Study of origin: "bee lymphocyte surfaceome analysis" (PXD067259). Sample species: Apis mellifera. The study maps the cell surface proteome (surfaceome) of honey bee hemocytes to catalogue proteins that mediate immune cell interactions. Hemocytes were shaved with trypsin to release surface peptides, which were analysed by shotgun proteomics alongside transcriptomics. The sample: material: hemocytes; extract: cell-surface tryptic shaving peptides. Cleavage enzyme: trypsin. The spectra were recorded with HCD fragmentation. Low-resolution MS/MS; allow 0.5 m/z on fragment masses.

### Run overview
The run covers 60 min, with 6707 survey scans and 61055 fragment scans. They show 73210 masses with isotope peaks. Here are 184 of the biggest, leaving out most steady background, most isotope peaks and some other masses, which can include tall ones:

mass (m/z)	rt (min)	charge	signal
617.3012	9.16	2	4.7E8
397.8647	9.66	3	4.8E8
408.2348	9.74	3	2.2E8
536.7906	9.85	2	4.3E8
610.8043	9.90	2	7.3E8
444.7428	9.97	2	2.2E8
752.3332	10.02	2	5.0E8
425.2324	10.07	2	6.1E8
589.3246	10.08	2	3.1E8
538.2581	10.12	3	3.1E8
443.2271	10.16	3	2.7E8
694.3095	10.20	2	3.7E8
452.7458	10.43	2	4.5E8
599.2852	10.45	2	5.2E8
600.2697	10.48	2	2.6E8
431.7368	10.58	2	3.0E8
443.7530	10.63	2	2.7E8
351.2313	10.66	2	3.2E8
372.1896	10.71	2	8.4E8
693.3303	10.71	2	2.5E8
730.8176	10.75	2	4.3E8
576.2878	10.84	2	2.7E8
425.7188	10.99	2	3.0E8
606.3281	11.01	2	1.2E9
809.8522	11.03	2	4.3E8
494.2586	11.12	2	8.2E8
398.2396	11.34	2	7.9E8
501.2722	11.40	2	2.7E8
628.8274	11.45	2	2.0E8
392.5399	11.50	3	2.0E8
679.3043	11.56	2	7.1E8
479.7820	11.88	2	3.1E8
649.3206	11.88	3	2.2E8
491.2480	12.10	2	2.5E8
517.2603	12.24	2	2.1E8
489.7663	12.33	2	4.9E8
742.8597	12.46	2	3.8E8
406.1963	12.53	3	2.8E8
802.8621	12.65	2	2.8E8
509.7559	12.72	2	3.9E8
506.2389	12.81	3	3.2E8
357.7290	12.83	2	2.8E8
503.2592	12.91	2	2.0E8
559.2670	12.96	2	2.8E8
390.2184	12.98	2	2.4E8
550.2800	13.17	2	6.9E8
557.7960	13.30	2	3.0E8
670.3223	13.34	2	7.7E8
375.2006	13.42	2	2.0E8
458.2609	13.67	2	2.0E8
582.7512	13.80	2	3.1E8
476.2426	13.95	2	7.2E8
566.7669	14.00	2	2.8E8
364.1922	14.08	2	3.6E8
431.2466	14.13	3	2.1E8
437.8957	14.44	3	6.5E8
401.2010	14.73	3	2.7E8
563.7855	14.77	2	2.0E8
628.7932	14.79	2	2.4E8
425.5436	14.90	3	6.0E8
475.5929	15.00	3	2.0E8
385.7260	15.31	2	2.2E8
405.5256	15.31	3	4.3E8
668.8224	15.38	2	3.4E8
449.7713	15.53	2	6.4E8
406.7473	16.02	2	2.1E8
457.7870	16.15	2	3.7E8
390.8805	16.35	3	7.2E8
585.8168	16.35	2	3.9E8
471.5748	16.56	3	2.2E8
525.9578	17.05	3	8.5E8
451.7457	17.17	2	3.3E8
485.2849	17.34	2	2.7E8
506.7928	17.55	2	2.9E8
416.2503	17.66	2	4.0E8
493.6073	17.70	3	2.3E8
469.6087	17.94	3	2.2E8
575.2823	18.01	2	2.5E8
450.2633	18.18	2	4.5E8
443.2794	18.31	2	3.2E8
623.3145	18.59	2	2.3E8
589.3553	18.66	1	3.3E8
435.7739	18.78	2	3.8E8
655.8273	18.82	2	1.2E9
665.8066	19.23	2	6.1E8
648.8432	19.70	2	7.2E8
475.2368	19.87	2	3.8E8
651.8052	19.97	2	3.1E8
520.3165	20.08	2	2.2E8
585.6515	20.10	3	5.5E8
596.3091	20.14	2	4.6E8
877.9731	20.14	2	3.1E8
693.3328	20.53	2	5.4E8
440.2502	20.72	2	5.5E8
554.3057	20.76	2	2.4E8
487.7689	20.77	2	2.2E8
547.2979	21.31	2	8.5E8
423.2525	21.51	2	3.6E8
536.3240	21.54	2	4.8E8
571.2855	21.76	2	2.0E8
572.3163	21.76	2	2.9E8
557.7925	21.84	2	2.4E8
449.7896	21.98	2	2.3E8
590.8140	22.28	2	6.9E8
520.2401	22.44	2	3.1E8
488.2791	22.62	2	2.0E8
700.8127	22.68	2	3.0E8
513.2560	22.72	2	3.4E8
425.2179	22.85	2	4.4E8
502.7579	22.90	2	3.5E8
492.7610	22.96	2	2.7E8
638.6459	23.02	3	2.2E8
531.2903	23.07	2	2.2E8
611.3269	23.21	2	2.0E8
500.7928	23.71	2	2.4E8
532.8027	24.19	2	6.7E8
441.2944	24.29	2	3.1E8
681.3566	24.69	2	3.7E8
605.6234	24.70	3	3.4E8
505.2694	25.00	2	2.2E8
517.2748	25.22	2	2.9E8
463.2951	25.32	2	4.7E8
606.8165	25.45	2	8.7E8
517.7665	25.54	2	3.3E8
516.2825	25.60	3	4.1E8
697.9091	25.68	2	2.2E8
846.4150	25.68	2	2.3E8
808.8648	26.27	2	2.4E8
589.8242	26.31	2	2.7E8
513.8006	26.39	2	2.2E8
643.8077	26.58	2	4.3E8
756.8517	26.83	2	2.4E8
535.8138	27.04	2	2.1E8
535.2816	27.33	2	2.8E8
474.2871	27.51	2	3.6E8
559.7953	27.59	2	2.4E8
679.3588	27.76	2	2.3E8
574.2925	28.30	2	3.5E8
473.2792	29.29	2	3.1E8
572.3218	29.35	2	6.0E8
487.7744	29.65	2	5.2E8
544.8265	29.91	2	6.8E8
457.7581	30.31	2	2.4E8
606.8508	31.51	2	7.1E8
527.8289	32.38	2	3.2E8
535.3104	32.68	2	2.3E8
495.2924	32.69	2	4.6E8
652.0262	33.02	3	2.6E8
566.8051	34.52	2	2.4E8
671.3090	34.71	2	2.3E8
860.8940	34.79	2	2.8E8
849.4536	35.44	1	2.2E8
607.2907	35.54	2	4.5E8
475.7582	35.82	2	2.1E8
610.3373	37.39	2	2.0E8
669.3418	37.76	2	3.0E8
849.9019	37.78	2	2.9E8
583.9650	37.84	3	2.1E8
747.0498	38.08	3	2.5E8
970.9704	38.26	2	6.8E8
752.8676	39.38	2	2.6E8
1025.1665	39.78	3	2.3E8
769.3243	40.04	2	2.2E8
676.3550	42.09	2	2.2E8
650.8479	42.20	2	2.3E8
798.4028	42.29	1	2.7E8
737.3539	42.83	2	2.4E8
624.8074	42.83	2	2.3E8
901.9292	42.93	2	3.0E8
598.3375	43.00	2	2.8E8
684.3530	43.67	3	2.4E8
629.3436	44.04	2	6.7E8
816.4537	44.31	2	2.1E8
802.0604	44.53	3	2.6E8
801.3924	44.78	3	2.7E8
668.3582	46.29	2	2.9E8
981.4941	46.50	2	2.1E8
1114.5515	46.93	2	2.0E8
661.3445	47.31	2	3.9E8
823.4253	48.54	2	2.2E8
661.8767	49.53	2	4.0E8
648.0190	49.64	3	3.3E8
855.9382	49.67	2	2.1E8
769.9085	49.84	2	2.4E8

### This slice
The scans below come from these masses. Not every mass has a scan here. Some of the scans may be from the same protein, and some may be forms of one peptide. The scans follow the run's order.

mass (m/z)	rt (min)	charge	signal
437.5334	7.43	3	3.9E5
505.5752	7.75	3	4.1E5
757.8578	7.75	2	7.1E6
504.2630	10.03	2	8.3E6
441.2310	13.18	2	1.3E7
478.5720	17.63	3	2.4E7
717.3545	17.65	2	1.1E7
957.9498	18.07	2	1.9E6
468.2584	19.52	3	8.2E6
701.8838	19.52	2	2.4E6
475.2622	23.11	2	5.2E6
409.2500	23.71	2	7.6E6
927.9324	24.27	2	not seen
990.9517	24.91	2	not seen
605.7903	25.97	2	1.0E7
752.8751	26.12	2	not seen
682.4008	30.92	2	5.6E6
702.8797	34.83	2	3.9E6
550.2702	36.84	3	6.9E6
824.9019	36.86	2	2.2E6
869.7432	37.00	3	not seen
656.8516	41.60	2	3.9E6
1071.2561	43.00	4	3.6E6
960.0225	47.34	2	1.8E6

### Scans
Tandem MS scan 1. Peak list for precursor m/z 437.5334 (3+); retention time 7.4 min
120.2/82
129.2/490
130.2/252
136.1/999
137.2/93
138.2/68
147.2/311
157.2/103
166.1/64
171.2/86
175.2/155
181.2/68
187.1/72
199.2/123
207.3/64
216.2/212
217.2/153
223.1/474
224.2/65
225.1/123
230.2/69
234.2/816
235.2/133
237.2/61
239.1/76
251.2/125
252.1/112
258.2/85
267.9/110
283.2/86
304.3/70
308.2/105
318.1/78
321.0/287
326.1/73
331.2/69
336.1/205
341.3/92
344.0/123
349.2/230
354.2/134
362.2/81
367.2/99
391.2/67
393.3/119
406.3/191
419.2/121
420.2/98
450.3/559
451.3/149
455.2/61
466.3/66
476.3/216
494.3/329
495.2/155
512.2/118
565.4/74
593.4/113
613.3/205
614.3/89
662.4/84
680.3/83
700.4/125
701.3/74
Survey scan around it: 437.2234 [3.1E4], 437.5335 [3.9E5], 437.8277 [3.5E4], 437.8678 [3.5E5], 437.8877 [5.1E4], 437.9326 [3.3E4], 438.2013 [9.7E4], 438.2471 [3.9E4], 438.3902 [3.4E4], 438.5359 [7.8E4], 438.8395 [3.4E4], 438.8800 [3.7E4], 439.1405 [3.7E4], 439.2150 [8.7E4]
Peak identities:
129.2: y1-H2O+
136.1: imm Y
147.2: y1+
175.2: y3++
216.2: y2-H2O+
234.2: y2+
326.1: a3+
331.2: y3-H2O+
349.2: y3+
354.2: b3+
391.2: y7-H2O++
450.3: y4+
451.3: y4+ iso1
455.2: b4+
494.3: b5-H2O+
512.2: b5+
593.4: b6-H2O+
613.3: y5+
614.3: y5+ iso1
680.3: b7-H2O+
700.4: y6+
701.3: y6+ iso1
Candidate sequences:
1. ESHTGVSYTDSK 99%

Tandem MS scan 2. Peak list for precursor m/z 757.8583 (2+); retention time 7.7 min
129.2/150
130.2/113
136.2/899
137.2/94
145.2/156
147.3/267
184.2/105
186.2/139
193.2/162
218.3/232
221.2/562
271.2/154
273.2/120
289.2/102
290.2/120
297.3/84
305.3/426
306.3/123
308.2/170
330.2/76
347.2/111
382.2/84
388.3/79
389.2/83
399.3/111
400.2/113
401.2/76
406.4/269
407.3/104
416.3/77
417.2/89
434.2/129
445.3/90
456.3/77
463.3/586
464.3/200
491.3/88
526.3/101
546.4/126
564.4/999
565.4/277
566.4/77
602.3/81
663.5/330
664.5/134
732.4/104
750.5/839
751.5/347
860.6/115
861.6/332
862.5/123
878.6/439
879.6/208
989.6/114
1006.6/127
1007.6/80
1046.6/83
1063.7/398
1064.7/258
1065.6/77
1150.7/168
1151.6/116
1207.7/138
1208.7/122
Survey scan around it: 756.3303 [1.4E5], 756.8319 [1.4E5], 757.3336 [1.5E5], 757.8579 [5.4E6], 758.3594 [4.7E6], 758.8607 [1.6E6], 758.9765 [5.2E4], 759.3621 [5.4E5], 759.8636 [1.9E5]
Peak identities:
129.2: y1-H2O+
147.3: y1+
193.2: a2+
218.3: y2+
221.2: b2+
290.2: b3-H2O+
305.3: y3+
308.2: b3+
347.2: b4-H2O+
388.3: y4-H2O+
406.4: y4+
407.3: y4+ iso1
434.2: b5-H2O+
445.3: y5-H2O+
463.3: y5+
464.3: y5+ iso1
491.3: b6-H2O+
546.4: y6-H2O+
564.4: y6+
565.4: y6+ iso1
663.5: y7+
664.5: y7+ iso1
750.5: y8+
751.5: y8+ iso1
861.6: y9-NH3+
862.5: y9-NH3+ iso1
878.6: y9+
879.6: y9+ iso1
989.6: y10-NH3+
1006.6: y10+
1007.6: y10+ iso1
1046.6: y11-NH3+
1063.7: y11+
1064.7: y11+ iso1
1150.7: y12+
1151.6: y12+ iso1
1207.7: y13+
1208.7: y13+ iso1
Candidate sequences:
1. YGSGSGQQSVTGTSAK 99%

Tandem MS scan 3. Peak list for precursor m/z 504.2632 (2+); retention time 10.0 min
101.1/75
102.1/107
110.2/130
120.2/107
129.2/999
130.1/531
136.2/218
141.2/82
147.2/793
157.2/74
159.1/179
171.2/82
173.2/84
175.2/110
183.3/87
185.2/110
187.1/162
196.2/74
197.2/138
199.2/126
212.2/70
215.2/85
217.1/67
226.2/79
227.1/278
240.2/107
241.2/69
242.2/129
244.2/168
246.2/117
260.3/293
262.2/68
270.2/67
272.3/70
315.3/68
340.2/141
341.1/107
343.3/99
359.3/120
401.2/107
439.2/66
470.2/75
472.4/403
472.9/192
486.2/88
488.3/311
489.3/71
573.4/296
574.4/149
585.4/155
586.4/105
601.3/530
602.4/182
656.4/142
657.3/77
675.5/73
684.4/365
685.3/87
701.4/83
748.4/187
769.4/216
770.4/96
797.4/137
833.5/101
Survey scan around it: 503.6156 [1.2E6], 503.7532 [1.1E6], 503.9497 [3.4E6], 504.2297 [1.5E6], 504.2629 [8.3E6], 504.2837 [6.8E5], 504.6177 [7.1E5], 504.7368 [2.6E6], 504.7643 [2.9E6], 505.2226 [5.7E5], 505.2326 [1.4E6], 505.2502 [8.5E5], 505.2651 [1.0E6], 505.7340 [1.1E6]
Peak identities:
129.2: a1+ or y1-H2O+
147.2: y1+
242.2: y2-H2O+
244.2: a2+
260.3: y2+
272.3: b2+
401.2: b3+
470.2: b4-H2O+
488.3: b4+
489.3: b4+ iso1
573.4: a5+
601.3: b5+
602.4: b5+ iso1
748.4: b6+
Candidate sequences:
1. RDESIM[Oxidation]LK 85%
2. none of these 15%

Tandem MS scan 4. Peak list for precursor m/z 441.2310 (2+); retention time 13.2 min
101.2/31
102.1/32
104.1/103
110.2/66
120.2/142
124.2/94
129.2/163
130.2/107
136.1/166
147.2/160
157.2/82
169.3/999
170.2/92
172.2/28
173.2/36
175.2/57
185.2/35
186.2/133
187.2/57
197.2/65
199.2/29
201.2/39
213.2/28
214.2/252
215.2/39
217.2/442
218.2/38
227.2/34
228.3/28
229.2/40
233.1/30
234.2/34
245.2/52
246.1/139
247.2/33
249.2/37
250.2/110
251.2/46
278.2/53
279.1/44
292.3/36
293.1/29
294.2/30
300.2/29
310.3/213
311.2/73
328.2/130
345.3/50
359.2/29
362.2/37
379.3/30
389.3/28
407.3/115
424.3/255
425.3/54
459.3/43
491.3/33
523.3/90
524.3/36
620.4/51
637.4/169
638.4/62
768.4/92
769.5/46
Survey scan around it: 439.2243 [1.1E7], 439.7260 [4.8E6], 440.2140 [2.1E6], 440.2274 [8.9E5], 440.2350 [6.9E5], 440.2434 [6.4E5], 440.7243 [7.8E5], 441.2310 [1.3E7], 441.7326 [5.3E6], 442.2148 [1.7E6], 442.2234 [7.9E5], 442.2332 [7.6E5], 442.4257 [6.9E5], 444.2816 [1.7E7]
Peak identities:
104.1: imm M
129.2: y1-H2O+
136.1: imm Y
147.2: y1+
217.2: a2+
227.2: b2-H2O+
245.2: b2+
292.3: y2-H2O+
310.3: y2+
359.2: b3+
407.3: y3-NH3+
424.3: y3+
425.3: y3+ iso1
523.3: y4+
524.3: y4+ iso1
620.4: y5-NH3+
637.4: y5+
638.4: y5+ iso1
768.4: y6+
769.5: y6+ iso1
Candidate sequences:
1. LMNVNYK 99%

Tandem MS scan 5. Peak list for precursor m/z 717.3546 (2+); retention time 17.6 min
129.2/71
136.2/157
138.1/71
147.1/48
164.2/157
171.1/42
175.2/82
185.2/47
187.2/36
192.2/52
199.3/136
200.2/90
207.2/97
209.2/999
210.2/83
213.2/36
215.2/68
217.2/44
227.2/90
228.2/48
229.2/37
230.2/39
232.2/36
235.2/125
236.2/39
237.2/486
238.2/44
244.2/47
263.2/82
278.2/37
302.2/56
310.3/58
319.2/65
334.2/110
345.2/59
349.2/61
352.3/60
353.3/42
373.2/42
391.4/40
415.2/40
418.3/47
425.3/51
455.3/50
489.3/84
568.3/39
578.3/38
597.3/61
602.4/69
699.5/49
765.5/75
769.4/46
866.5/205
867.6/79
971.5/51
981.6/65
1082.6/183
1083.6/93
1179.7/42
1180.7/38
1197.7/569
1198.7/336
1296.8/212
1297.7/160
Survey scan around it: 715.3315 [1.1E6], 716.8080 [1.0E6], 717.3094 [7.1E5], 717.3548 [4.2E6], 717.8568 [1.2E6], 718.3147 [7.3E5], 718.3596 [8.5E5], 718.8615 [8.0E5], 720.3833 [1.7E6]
Peak identities:
136.2: imm Y
175.2: y1+
209.2: a2+
215.2: y2-NH3+
232.2: y2+
237.2: b2+
302.2: y3-NH3+
319.2: y3+
334.2: b3-H2O+
352.3: b3+
418.3: y4+
425.3: a4+
489.3: y5+
568.3: b5+
602.4: y6+
765.5: y7+
866.5: y8+
867.6: y8+ iso1
981.6: y9+
1082.6: y10+
1083.6: y10+ iso1
1179.7: y11-H2O+
1180.7: y11-H2O+ iso1
1197.7: y11+
1198.7: y11+ iso1
1296.8: y12+
1297.7: y12+ iso1
Candidate sequences:
1. HVDTDTYLAVSGR 99%

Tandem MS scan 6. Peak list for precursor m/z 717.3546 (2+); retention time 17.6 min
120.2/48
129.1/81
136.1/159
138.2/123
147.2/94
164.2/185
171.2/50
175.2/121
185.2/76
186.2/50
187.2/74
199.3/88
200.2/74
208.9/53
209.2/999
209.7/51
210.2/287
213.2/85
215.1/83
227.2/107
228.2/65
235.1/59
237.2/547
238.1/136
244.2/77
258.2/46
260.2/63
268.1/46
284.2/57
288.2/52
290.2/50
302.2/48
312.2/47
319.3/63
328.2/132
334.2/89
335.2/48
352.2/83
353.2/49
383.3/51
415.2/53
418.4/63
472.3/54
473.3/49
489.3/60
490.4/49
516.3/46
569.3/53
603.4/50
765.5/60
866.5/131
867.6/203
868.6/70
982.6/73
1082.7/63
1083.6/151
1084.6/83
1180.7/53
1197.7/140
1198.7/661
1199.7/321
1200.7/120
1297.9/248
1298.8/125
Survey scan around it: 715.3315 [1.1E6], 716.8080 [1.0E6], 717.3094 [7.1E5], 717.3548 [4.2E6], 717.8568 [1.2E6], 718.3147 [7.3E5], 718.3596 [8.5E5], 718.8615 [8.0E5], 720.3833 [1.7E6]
The same precursor as scan 5 and at about the same time. Recurring here: scan 5's y1+, y3+, y4+, y5+, y7+, y8+, y10+ and y11+.
Peak identities:
136.1: imm Y
175.2: y1+
209.2: a2+
215.1: y2-NH3+
237.2: b2+
302.2: y3-NH3+
319.3: y3+
334.2: b3-H2O+
352.2: b3+
383.3: y7++
418.4: y4+
472.3: y5-NH3+
489.3: y5+
765.5: y7+
866.5: y8+
1082.7: y10+
1180.7: y11-NH3+
1197.7: y11+
Candidate sequences:
1. HVDTDTYLAVSGR 99%

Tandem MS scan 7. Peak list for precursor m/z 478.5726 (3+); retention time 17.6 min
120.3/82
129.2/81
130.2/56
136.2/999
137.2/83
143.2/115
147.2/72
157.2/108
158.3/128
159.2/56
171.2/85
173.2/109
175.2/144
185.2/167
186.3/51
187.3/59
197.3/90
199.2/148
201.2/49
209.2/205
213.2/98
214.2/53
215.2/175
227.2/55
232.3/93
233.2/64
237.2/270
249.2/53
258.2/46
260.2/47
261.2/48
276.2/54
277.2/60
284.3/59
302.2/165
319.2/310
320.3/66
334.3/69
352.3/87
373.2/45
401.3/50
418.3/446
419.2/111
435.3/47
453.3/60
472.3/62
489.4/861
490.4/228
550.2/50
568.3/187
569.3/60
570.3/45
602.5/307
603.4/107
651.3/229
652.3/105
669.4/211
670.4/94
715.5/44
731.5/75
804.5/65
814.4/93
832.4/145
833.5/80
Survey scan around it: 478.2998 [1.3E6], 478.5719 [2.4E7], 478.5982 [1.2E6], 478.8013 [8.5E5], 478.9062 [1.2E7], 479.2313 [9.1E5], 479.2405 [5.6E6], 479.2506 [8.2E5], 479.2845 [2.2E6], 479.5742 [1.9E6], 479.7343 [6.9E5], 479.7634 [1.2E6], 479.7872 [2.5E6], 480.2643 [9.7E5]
Same neutral mass as scan 5, in a different charge state and at about the same time. Shared peaks include that scan's b3+, b5+, y1+, y2+, y3+, y4+, y5+ and y6+.
Peak identities:
136.2: imm Y
157.2: y1-H2O+
175.2: y1+
209.2: a2+
227.2: b4++
232.3: y2+
237.2: b2+
319.2: y3+
334.3: b3-H2O+
352.3: b3+
401.3: y4-NH3+
418.3: y4+
419.2: y4+ iso1
435.3: b4-H2O+
453.3: b4+
472.3: y5-NH3+
489.4: y5+
490.4: y5+ iso1
568.3: b5+
569.3: b5+ iso1
602.5: y6+
603.4: y6+ iso1
651.3: b6-H2O+
652.3: b6-H2O+ iso1
669.4: b6+
670.4: b6+ iso1
814.4: b7-H2O+
832.4: b7+
833.5: b7+ iso1
Candidate sequences:
1. HVDTDTYLAVSGR 99%

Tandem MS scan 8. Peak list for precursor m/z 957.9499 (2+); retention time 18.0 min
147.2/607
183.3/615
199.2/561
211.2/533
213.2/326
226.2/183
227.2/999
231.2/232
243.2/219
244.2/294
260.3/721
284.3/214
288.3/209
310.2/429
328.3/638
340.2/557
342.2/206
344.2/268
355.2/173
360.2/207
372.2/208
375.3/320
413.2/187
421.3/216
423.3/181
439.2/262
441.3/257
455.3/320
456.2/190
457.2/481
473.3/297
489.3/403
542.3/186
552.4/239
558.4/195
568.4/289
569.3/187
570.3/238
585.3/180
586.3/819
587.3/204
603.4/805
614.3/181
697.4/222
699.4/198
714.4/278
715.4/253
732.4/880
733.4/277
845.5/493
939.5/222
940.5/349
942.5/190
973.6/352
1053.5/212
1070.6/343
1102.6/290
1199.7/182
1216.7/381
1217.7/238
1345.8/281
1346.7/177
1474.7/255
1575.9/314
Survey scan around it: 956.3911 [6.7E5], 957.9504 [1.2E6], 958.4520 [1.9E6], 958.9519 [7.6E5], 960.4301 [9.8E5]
Peak identities:
147.2: y1+
183.3: a2+
211.2: b2+
243.2: y2-NH3+
260.3: y2+
340.2: b3+
375.3: y3+
413.2: a4+
423.3: b4-H2O+
441.3: b4+
489.3: y4+
542.3: a5+
552.4: b5-H2O+
570.3: b5+
585.3: y5-H2O+
603.4: y5+
699.4: b6+
714.4: y6-H2O+
732.4: y6+
733.4: y6+ iso1
845.5: y7+
942.5: b8+
973.6: y8+
1053.5: b9-NH3+
1070.6: b9+
1102.6: y9+
1199.7: y10-NH3+
1216.7: y10+
1217.7: y10+ iso1
1345.8: y11+
1346.7: y11+ iso1
1474.7: y12+
1575.9: y13+
Candidate sequences:
1. LPETEENEQIENNDIK 99%

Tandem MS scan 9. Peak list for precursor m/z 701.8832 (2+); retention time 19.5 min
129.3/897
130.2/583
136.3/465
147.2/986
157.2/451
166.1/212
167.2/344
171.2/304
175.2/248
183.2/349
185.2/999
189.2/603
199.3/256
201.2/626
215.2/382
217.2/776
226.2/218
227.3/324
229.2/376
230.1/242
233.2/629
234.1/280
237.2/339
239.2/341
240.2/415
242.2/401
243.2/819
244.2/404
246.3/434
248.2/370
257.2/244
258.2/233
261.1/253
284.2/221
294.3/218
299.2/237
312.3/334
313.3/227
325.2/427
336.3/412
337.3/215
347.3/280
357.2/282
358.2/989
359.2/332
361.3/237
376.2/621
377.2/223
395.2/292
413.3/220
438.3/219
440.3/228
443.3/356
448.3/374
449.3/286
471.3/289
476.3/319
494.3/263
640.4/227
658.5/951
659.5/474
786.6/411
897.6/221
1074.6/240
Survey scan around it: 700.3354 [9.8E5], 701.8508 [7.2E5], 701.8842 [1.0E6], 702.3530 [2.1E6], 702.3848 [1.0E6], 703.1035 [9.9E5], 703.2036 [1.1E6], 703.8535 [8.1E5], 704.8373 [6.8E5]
Peak identities:
129.3: y1-H2O+
147.2: y1+
233.2: a2+
243.2: b2-H2O+
246.3: y2+
261.1: b2+
347.3: y3+
358.2: b3-H2O+
359.2: b3-H2O+ iso1
376.2: b3+
377.2: b3+ iso1
448.3: y4+
471.3: b4-H2O+
640.4: y6-H2O+
658.5: y6+
659.5: y6+ iso1
786.6: y7+
897.6: y8-NH3+
Candidate sequences:
1. EMDIQKPITTVK 99%

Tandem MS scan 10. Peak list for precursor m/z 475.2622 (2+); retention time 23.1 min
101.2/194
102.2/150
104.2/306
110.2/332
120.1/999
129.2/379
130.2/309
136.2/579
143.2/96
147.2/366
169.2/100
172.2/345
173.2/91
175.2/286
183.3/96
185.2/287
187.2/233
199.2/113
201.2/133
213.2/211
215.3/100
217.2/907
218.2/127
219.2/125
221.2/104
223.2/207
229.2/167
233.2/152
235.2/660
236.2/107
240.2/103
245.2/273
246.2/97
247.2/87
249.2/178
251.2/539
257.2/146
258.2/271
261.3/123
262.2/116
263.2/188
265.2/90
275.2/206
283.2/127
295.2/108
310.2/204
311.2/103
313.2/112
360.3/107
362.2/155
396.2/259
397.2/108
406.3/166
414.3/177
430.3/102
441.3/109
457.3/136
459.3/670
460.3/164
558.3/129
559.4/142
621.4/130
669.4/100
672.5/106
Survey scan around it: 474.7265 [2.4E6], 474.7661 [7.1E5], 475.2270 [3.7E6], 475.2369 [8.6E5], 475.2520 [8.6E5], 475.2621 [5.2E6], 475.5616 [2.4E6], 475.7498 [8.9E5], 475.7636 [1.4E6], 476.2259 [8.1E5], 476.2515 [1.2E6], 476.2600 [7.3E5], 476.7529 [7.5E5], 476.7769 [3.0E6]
Peak identities:
120.1: imm F
129.2: y1-H2O+
147.2: y1+
217.2: a2+
245.2: b2+
257.2: y2-H2O+
275.2: y2+
362.2: y3+
459.3: y4+
460.3: y4+ iso1
558.3: y5+
Candidate sequences:
1. MLFVPSQK 99%

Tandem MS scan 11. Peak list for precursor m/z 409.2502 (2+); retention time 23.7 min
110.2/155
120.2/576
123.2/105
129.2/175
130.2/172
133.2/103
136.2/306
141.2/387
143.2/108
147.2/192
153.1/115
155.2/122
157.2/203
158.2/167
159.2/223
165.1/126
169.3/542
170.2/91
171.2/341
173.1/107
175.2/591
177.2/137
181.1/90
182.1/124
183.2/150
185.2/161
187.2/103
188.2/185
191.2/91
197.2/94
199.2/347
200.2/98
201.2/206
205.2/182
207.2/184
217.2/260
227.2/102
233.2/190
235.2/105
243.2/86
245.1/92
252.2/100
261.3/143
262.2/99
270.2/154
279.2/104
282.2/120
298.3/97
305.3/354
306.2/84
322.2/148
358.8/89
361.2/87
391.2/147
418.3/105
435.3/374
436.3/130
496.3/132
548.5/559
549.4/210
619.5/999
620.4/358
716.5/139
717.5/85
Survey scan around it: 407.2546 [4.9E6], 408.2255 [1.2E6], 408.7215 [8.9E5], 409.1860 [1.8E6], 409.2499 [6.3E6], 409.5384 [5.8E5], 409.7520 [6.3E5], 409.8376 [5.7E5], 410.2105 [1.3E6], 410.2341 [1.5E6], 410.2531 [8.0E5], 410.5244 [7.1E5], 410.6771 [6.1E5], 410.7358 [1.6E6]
Peak identities:
120.2: imm F
157.2: y1-H2O+
171.2: a2+
175.2: y1+
181.1: b2-H2O+
199.2: b2+
252.2: b3-H2O+
270.2: b3+
305.3: y2-NH3+
322.2: y2+
358.8: y6++
418.3: y3-NH3+
435.3: y3+
436.3: y3+ iso1
496.3: b5+
548.5: y4+
549.4: y4+ iso1
619.5: y5+
620.4: y5+ iso1
716.5: y6+
717.5: y6+ iso1
Candidate sequences:
1. TPAIIFR 99%

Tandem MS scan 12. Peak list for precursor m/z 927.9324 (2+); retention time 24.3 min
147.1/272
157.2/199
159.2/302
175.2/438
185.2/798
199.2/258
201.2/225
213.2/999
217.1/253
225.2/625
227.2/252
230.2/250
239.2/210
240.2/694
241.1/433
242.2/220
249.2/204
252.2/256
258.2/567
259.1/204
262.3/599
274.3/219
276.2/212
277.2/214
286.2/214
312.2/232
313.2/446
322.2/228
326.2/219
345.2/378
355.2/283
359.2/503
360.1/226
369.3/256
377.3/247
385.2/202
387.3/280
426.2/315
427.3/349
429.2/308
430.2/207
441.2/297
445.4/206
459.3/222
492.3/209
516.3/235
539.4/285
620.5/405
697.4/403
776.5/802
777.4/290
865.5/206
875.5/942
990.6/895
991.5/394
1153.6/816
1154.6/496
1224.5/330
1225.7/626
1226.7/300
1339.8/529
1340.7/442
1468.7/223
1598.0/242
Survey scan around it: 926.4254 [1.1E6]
Peak identities:
157.2: y1-H2O+
159.2: imm W
175.2: y1+
230.2: a2+
240.2: b2-H2O+
258.2: b2+
262.3: y2+
359.2: a3+
369.3: b3-H2O+
387.3: b3+
516.3: b4+
620.5: y5+
776.5: y7+
777.4: y7+ iso1
865.5: b6+
875.5: y8+
990.6: y9+
991.5: y9+ iso1
1153.6: y10+
1154.6: y10+ iso1
1339.8: y11+
1340.7: y11+ iso1
1468.7: y12+
Candidate sequences:
1. KEEEWYDVGVTQESR 99%

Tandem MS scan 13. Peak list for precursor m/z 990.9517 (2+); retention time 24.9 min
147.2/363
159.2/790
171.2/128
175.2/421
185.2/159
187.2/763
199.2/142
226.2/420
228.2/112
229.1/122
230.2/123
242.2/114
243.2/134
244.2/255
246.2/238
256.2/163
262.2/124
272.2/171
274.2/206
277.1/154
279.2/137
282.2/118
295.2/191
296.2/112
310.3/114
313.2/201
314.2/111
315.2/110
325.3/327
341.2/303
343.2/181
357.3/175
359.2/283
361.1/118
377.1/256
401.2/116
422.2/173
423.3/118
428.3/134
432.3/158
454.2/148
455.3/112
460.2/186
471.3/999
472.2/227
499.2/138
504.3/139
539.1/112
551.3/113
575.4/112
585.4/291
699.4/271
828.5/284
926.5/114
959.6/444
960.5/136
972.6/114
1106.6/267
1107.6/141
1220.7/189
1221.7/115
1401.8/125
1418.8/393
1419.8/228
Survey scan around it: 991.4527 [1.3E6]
Peak identities:
147.2: y1+
159.2: a2+
187.2: b2+
228.2: y2-H2O+
246.2: y2+ or a3+
256.2: b3-H2O+
274.2: b3+
343.2: b4-H2O+
357.3: y3-NH3+
361.1: b4+
471.3: y4+
472.2: y4+ iso1
585.4: y5+
699.4: y6+
828.5: y7+
959.6: y8+
960.5: y8+ iso1
1106.6: y9+
1107.6: y9+ iso1
1220.7: y10+
1221.7: y10+ iso1
1418.8: y12+
1419.8: y12+ iso1
Candidate sequences:
1. SVSSSDPTNFMENNPQVK 99%

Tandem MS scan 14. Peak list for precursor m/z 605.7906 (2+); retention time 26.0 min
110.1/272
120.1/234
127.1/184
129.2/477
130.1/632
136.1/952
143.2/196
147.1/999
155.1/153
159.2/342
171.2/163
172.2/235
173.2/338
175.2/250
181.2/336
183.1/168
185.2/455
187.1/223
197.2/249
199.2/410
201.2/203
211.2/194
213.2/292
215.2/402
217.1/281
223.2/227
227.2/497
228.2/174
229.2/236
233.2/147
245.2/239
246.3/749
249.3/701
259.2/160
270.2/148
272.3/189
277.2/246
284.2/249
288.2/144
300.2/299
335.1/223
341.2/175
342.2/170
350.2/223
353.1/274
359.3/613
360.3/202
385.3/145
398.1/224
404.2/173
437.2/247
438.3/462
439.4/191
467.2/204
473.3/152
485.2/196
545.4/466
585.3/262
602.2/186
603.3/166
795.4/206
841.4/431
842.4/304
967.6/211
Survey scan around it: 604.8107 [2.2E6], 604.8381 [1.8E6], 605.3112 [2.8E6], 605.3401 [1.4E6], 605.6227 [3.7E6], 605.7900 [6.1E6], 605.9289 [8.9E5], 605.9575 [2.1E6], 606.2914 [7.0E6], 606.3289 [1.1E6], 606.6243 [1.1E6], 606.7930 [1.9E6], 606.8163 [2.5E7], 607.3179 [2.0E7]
Peak identities:
129.2: y1-H2O+
136.1: imm Y
147.1: y1+
159.2: imm W
217.1: a2+
227.2: b2-H2O+
229.2: y2-NH3+
245.2: b2+
246.3: y2+
284.2: b3-H2O+
341.2: y3-H2O+
359.3: y3+
360.3: y3+ iso1
398.1: b4-H2O+
485.2: b5-H2O+
545.4: y4+
795.4: y6+
Candidate sequences:
1. EDGNSYWLVK 99%

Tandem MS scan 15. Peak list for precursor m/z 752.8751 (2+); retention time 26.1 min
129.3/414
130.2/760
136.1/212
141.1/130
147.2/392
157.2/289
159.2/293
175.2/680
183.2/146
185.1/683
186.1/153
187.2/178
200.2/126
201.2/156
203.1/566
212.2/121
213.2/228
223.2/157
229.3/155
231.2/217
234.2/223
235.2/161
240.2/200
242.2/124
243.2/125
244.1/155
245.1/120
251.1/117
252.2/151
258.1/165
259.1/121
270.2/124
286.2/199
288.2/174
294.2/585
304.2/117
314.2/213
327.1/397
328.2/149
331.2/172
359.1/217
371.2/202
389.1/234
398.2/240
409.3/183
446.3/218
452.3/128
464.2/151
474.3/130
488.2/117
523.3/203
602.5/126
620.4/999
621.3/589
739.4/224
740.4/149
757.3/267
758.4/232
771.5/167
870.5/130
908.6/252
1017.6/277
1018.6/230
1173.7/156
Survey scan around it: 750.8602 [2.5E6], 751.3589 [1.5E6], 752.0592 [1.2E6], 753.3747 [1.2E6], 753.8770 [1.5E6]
Peak identities:
129.3: y1-H2O+
147.2: y1+
175.2: a2+
185.1: b2-H2O+
203.1: b2+
294.2: y2+
304.2: a3+
314.2: b3-H2O+
371.2: b4-H2O+
389.1: b4+
409.3: y3+
488.2: b5+
523.3: y4+
620.4: y5+
739.4: y6-H2O+
757.3: y6+
870.5: y7+
1017.6: y8+
1173.7: y10+
Candidate sequences:
1. TTEGVFIHPNDFK 99%

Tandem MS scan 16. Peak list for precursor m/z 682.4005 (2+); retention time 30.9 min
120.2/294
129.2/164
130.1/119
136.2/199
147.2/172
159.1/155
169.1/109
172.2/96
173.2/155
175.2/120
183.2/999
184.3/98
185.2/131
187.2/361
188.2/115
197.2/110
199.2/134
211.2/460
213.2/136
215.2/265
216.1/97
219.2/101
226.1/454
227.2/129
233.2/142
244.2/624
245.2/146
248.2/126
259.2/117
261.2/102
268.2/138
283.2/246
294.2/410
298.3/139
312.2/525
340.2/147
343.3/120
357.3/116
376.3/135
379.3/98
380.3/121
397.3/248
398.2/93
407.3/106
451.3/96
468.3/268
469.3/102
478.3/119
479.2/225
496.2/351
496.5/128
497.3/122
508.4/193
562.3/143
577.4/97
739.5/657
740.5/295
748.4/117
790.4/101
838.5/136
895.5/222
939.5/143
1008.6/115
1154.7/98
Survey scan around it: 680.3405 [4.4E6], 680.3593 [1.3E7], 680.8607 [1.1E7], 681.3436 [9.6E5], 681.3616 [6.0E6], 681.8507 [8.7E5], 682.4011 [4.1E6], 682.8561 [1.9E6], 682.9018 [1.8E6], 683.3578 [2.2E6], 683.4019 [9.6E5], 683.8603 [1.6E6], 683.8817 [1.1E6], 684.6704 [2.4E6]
Peak identities:
129.2: y1-H2O+
147.2: y1+
183.2: a2+
211.2: b2+
226.1: y2-H2O+
244.2: y2+
294.2: b3-H2O+
312.2: b3+
343.3: y3+
397.3: a4+
407.3: b4-H2O+
508.4: b5-H2O+
577.4: y12++
739.5: y8+
740.5: y8+ iso1
838.5: y9+
939.5: y10+
Candidate sequences:
1. PITITVPGQGGVPK 99%

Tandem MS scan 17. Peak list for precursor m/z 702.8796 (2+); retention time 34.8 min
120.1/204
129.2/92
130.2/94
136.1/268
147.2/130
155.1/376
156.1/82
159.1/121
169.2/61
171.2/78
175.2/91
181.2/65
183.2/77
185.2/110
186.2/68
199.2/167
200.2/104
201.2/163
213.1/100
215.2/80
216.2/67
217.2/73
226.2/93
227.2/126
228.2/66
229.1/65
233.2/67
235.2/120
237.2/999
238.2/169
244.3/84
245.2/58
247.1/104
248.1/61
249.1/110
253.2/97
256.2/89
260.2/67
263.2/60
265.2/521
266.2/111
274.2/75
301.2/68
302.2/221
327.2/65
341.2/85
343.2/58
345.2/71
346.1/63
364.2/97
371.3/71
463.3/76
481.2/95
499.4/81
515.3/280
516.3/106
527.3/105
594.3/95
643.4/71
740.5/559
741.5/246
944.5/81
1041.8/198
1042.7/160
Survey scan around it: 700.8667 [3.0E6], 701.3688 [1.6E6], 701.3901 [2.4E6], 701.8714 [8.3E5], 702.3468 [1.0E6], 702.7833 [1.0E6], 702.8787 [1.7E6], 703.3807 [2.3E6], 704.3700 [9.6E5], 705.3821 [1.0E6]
Peak identities:
120.1: imm F
129.2: y1-H2O+
130.2: y1-NH3+
136.1: imm Y
147.2: y1+
237.2: a2+
247.1: b2-H2O+
260.2: y2+
265.2: b2+
364.2: b3+
515.3: y5+
516.3: y5+ iso1
643.4: y7+
740.5: y8+
741.5: y8+ iso1
944.5: y10+
1041.8: y11+
1042.7: y11+ iso1
Candidate sequences:
1. TYVPGFPGAPSAIK 99%

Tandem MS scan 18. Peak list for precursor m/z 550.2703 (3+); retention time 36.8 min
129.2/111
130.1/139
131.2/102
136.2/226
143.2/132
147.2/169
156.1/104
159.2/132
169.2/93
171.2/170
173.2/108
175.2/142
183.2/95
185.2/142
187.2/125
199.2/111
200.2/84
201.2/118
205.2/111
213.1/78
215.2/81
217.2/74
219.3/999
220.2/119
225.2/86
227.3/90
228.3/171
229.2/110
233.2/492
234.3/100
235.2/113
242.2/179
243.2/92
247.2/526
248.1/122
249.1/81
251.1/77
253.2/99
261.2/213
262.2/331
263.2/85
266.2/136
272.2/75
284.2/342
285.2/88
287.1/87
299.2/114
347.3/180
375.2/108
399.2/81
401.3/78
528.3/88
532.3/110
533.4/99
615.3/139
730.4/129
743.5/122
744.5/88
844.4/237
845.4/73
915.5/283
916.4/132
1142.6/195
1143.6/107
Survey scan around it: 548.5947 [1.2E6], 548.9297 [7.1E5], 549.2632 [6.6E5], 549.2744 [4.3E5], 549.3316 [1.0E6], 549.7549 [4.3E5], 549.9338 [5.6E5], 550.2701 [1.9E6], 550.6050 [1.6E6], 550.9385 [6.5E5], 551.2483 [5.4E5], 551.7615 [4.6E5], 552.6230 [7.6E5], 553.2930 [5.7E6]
Peak identities:
130.1: y1-NH3+
147.2: y1+
219.3: a2+
247.2: b2+
266.2: y2-H2O+
284.2: y2+
399.2: y3+
528.3: y4+
615.3: y5+
730.4: y6+
844.4: y7+
845.4: y7+ iso1
915.5: y8+
916.4: y8+ iso1
1142.6: y11+
1143.6: y11+ iso1
Candidate sequences:
1. VFLFGGLANDSEDHK 99%

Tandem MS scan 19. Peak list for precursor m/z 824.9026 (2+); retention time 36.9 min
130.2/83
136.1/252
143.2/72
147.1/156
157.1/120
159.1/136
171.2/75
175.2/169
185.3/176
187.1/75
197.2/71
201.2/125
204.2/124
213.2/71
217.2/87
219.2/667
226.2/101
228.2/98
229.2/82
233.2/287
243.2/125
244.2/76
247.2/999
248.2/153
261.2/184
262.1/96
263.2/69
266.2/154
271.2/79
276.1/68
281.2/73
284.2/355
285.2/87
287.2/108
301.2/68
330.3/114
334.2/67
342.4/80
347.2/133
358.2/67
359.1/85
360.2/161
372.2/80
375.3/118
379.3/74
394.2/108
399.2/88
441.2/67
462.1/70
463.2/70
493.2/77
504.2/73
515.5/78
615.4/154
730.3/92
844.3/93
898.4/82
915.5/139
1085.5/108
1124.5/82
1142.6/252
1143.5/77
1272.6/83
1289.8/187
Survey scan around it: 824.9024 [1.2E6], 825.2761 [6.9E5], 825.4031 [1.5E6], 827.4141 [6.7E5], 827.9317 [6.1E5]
The same neutral mass as scan 18, at another charge and at about the same time. The peaks in common include that scan's y1+, y2+, y3+, y5+, y6+, y7+, y8+ and y11+.
Peak identities:
130.2: y1-NH3+
147.1: y1+
219.2: a2+
247.2: b2+
266.2: y2-H2O+
284.2: y2+
342.4: b3-H2O+
360.2: b3+
399.2: y3+
615.4: y5+
730.3: y6+
844.3: y7+
898.4: y8-NH3+
915.5: y8+
1085.5: y10+
1124.5: y11-H2O+
1142.6: y11+
1143.5: y11+ iso1
1272.6: y12-NH3+
Candidate sequences:
1. VFLFGGLANDSEDHK 99%

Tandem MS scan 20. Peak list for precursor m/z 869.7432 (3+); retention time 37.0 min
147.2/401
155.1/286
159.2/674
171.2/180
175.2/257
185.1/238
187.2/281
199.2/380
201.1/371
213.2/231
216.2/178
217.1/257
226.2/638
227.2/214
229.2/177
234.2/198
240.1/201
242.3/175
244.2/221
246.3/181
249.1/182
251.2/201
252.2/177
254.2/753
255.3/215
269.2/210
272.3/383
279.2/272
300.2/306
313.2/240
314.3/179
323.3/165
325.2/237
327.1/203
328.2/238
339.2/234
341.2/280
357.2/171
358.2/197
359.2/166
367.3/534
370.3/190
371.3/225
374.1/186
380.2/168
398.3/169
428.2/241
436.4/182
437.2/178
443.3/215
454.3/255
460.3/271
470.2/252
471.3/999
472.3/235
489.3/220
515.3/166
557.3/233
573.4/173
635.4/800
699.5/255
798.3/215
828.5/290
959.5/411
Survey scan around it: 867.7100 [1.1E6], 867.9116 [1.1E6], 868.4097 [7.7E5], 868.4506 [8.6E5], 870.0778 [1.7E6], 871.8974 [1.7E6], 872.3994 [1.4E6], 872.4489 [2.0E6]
Against scan 13, the neutral mass is about 626.32 Da heavier. The peaks in common include that scan's y1+, y4+, y6+, y7+ and y8+.
Peak identities:
147.2: y1+
159.2: imm W
229.2: y2-NH3+
246.3: y2+
272.3: a2+
300.2: b2+
374.1: y3+
428.2: b3+
454.3: y4-NH3+
471.3: y4+
472.3: y4+ iso1
699.5: y6+
828.5: y7+
959.5: y8+
Candidate sequences:
1. WLQQASVSSSDPTNFMENNPQVK 90%

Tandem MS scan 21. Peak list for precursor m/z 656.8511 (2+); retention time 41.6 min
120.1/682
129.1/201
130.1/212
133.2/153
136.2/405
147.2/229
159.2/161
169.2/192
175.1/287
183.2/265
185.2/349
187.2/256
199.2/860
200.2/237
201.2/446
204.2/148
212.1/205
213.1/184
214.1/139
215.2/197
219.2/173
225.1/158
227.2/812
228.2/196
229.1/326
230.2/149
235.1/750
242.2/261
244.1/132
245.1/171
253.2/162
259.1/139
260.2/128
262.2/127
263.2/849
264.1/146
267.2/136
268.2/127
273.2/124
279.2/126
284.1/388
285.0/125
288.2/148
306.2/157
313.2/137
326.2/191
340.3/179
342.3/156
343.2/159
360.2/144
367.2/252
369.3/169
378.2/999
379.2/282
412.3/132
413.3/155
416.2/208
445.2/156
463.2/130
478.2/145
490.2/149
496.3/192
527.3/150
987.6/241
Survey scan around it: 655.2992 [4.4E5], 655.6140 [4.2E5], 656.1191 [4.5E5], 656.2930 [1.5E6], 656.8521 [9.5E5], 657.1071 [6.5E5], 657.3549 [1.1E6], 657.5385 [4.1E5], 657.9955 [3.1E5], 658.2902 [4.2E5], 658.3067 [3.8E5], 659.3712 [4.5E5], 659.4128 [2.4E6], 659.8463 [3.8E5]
Peak identities:
120.1: imm F
129.1: y1-H2O+
130.1: y1-NH3+
136.2: imm Y
147.2: y1+
187.2: y2-NH3+
199.2: a2+
204.2: y2+
227.2: b2+
326.2: b3+
367.2: y3+
478.2: y4-H2O+
496.3: y4+
987.6: y9+
Candidate sequences:
1. ILVFGGMVEYGK 99%

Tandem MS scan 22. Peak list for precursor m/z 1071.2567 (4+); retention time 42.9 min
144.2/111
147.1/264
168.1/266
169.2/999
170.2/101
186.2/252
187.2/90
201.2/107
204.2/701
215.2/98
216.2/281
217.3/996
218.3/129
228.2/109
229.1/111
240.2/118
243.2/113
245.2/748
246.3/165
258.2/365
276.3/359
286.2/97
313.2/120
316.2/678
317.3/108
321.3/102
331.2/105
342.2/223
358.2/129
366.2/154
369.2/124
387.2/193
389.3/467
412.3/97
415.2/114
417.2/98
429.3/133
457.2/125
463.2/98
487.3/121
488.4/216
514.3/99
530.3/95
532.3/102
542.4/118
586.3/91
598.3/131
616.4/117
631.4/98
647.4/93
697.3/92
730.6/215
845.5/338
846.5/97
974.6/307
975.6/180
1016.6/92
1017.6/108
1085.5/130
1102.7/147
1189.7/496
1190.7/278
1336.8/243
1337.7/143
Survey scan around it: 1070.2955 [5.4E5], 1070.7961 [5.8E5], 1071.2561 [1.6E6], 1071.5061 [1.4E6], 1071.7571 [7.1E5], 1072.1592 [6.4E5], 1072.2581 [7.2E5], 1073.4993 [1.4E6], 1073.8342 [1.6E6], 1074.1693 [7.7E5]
Peak identities:
147.1: y1+
217.3: a2+
245.2: b2+
258.2: y2-H2O+
276.3: y2+
316.2: b3+
389.3: y3+
415.2: b4+
488.4: y4+
530.3: b5+
616.4: y5+
631.4: b6+
730.6: y6+
845.5: y7+
846.5: y7+ iso1
974.6: y8+
975.6: y8+ iso1
1102.7: y9+
1189.7: y10+
1190.7: y10+ iso1
1336.8: y11+
1337.7: y11+ iso1
Candidate sequences:
1. LMAVDTYTSESEKPVAEHLSPEDSLSQFSQEDNQVIEK as its M+1 isotope 90%

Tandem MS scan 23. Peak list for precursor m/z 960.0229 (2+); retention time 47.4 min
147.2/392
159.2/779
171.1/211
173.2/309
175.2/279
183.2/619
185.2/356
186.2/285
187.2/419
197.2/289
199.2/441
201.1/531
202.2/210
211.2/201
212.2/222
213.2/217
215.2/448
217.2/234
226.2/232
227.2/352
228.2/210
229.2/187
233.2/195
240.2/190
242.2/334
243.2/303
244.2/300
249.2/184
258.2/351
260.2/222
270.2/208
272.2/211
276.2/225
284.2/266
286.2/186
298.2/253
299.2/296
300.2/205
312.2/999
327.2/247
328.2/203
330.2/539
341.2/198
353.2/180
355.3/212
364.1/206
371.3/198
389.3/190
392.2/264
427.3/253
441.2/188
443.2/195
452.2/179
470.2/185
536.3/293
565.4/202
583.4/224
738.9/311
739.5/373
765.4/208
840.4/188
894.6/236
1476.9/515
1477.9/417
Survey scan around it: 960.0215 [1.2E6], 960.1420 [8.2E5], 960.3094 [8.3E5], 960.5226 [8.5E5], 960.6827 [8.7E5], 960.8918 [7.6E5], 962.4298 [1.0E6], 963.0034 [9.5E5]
Peak identities:
147.2: y1+
173.2: a2+
183.2: b2-H2O+
201.1: b2+
258.2: y2-H2O+
276.2: y2+
312.2: b3-H2O+
330.2: b3+
371.3: y3-H2O+
389.3: y3+
443.2: b4+
536.3: y4+
738.9: y14++
894.6: y8+ or y17-H2O++
1476.9: y14+
1477.9: y14+ iso1
Candidate sequences:
1. ISEIPPTSSISGITFLEK 90%

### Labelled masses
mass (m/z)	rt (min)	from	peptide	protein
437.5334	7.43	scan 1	ESHTGVSYTDSK	Host cell factor 1 isoform X1 (A0A7M7IJP2)
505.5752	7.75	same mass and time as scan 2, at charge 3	YGSGSGQQSVTGTSAK	Stromal cell-derived factor 2-like protein 1 (A0A7M7R9S8)
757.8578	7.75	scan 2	YGSGSGQQSVTGTSAK	Stromal cell-derived factor 2-like protein 1 (A0A7M7R9S8)
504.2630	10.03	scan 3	RDESIM[Oxidation]LK	Stromal cell-derived factor 2-like protein 1 (A0A7M7R9S8)
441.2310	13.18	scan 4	LMNVNYK	Stromal cell-derived factor 2-like protein 1 (A0A7M7R9S8)
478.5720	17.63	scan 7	HVDTDTYLAVSGR	Stromal cell-derived factor 2-like protein 1 (A0A7M7R9S8)
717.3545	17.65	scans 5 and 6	HVDTDTYLAVSGR	Stromal cell-derived factor 2-like protein 1 (A0A7M7R9S8)
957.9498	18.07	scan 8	LPETEENEQIENNDIK	Host cell factor 1 isoform X1 (A0A7M7IJP2)
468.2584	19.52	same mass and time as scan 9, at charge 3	EMDIQKPITTVK	Host cell factor 1 isoform X1 (A0A7M7IJP2)
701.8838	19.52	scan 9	EMDIQKPITTVK	Host cell factor 1 isoform X1 (A0A7M7IJP2)
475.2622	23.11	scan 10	MLFVPSQK	Host cell factor 1 isoform X1 (A0A7M7IJP2)
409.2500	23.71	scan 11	TPAIIFR	Host cell factor 1 isoform X1 (A0A7M7IJP2)
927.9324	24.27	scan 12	KEEEWYDVGVTQESR	Host cell factor 1 isoform X1 (A0A7M7IJP2)
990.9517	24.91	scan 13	SVSSSDPTNFMENNPQVK	Host cell factor 1 isoform X1 (A0A7M7IJP2)
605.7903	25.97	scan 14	EDGNSYWLVK	Stromal cell-derived factor 2-like protein 1 (A0A7M7R9S8)
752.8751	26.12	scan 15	TTEGVFIHPNDFK	Stromal cell-derived factor 2-like protein 1 (A0A7M7R9S8)
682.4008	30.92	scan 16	PITITVPGQGGVPK	Host cell factor 1 isoform X1 (A0A7M7IJP2)
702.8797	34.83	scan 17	TYVPGFPGAPSAIK	Host cell factor 1 isoform X1 (A0A7M7IJP2)
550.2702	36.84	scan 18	VFLFGGLANDSEDHK	Host cell factor 1 isoform X1 (A0A7M7IJP2)
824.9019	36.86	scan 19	VFLFGGLANDSEDHK	Host cell factor 1 isoform X1 (A0A7M7IJP2)
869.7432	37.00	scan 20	WLQQASVSSSDPTNFMENNPQVK	Host cell factor 1 isoform X1 (A0A7M7IJP2)
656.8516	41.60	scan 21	ILVFGGMVEYGK	Host cell factor 1 isoform X1 (A0A7M7IJP2)
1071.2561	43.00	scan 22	LMAVDTYTSESEKPVAEHLSPEDSLSQFSQEDNQVIEK as its M+1 isotope	Host cell factor 1 isoform X1 (A0A7M7IJP2)
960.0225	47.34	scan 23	ISEIPPTSSISGITFLEK	Host cell factor 1 isoform X1 (A0A7M7IJP2)

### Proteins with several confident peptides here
- Scans 1, 8, 9, 10, 11, 12, 13, 16, 17, 18, 19, 20, 21, 22 and 23: 14 peptides of Host cell factor 1 isoform X1 (LOC551801, A0A7M7IJP2). These scans cover residues 86-97, 141-155, 192-203, 766-779, 857-864, 1110-1163, 1227-1256, 1315-1329, 1391-1404, 1486-1492 and 1509-1531 of its 1555 residues.
- Scans 2, 3, 4, 5, 6, 7, 14 and 15: 6 peptides of Stromal cell-derived factor 2-like protein 1 (LOC551844, A0A7M7R9S8). These scans cover residues 40-46, 56-81, 153-173 and 200-212 of its 221 residues.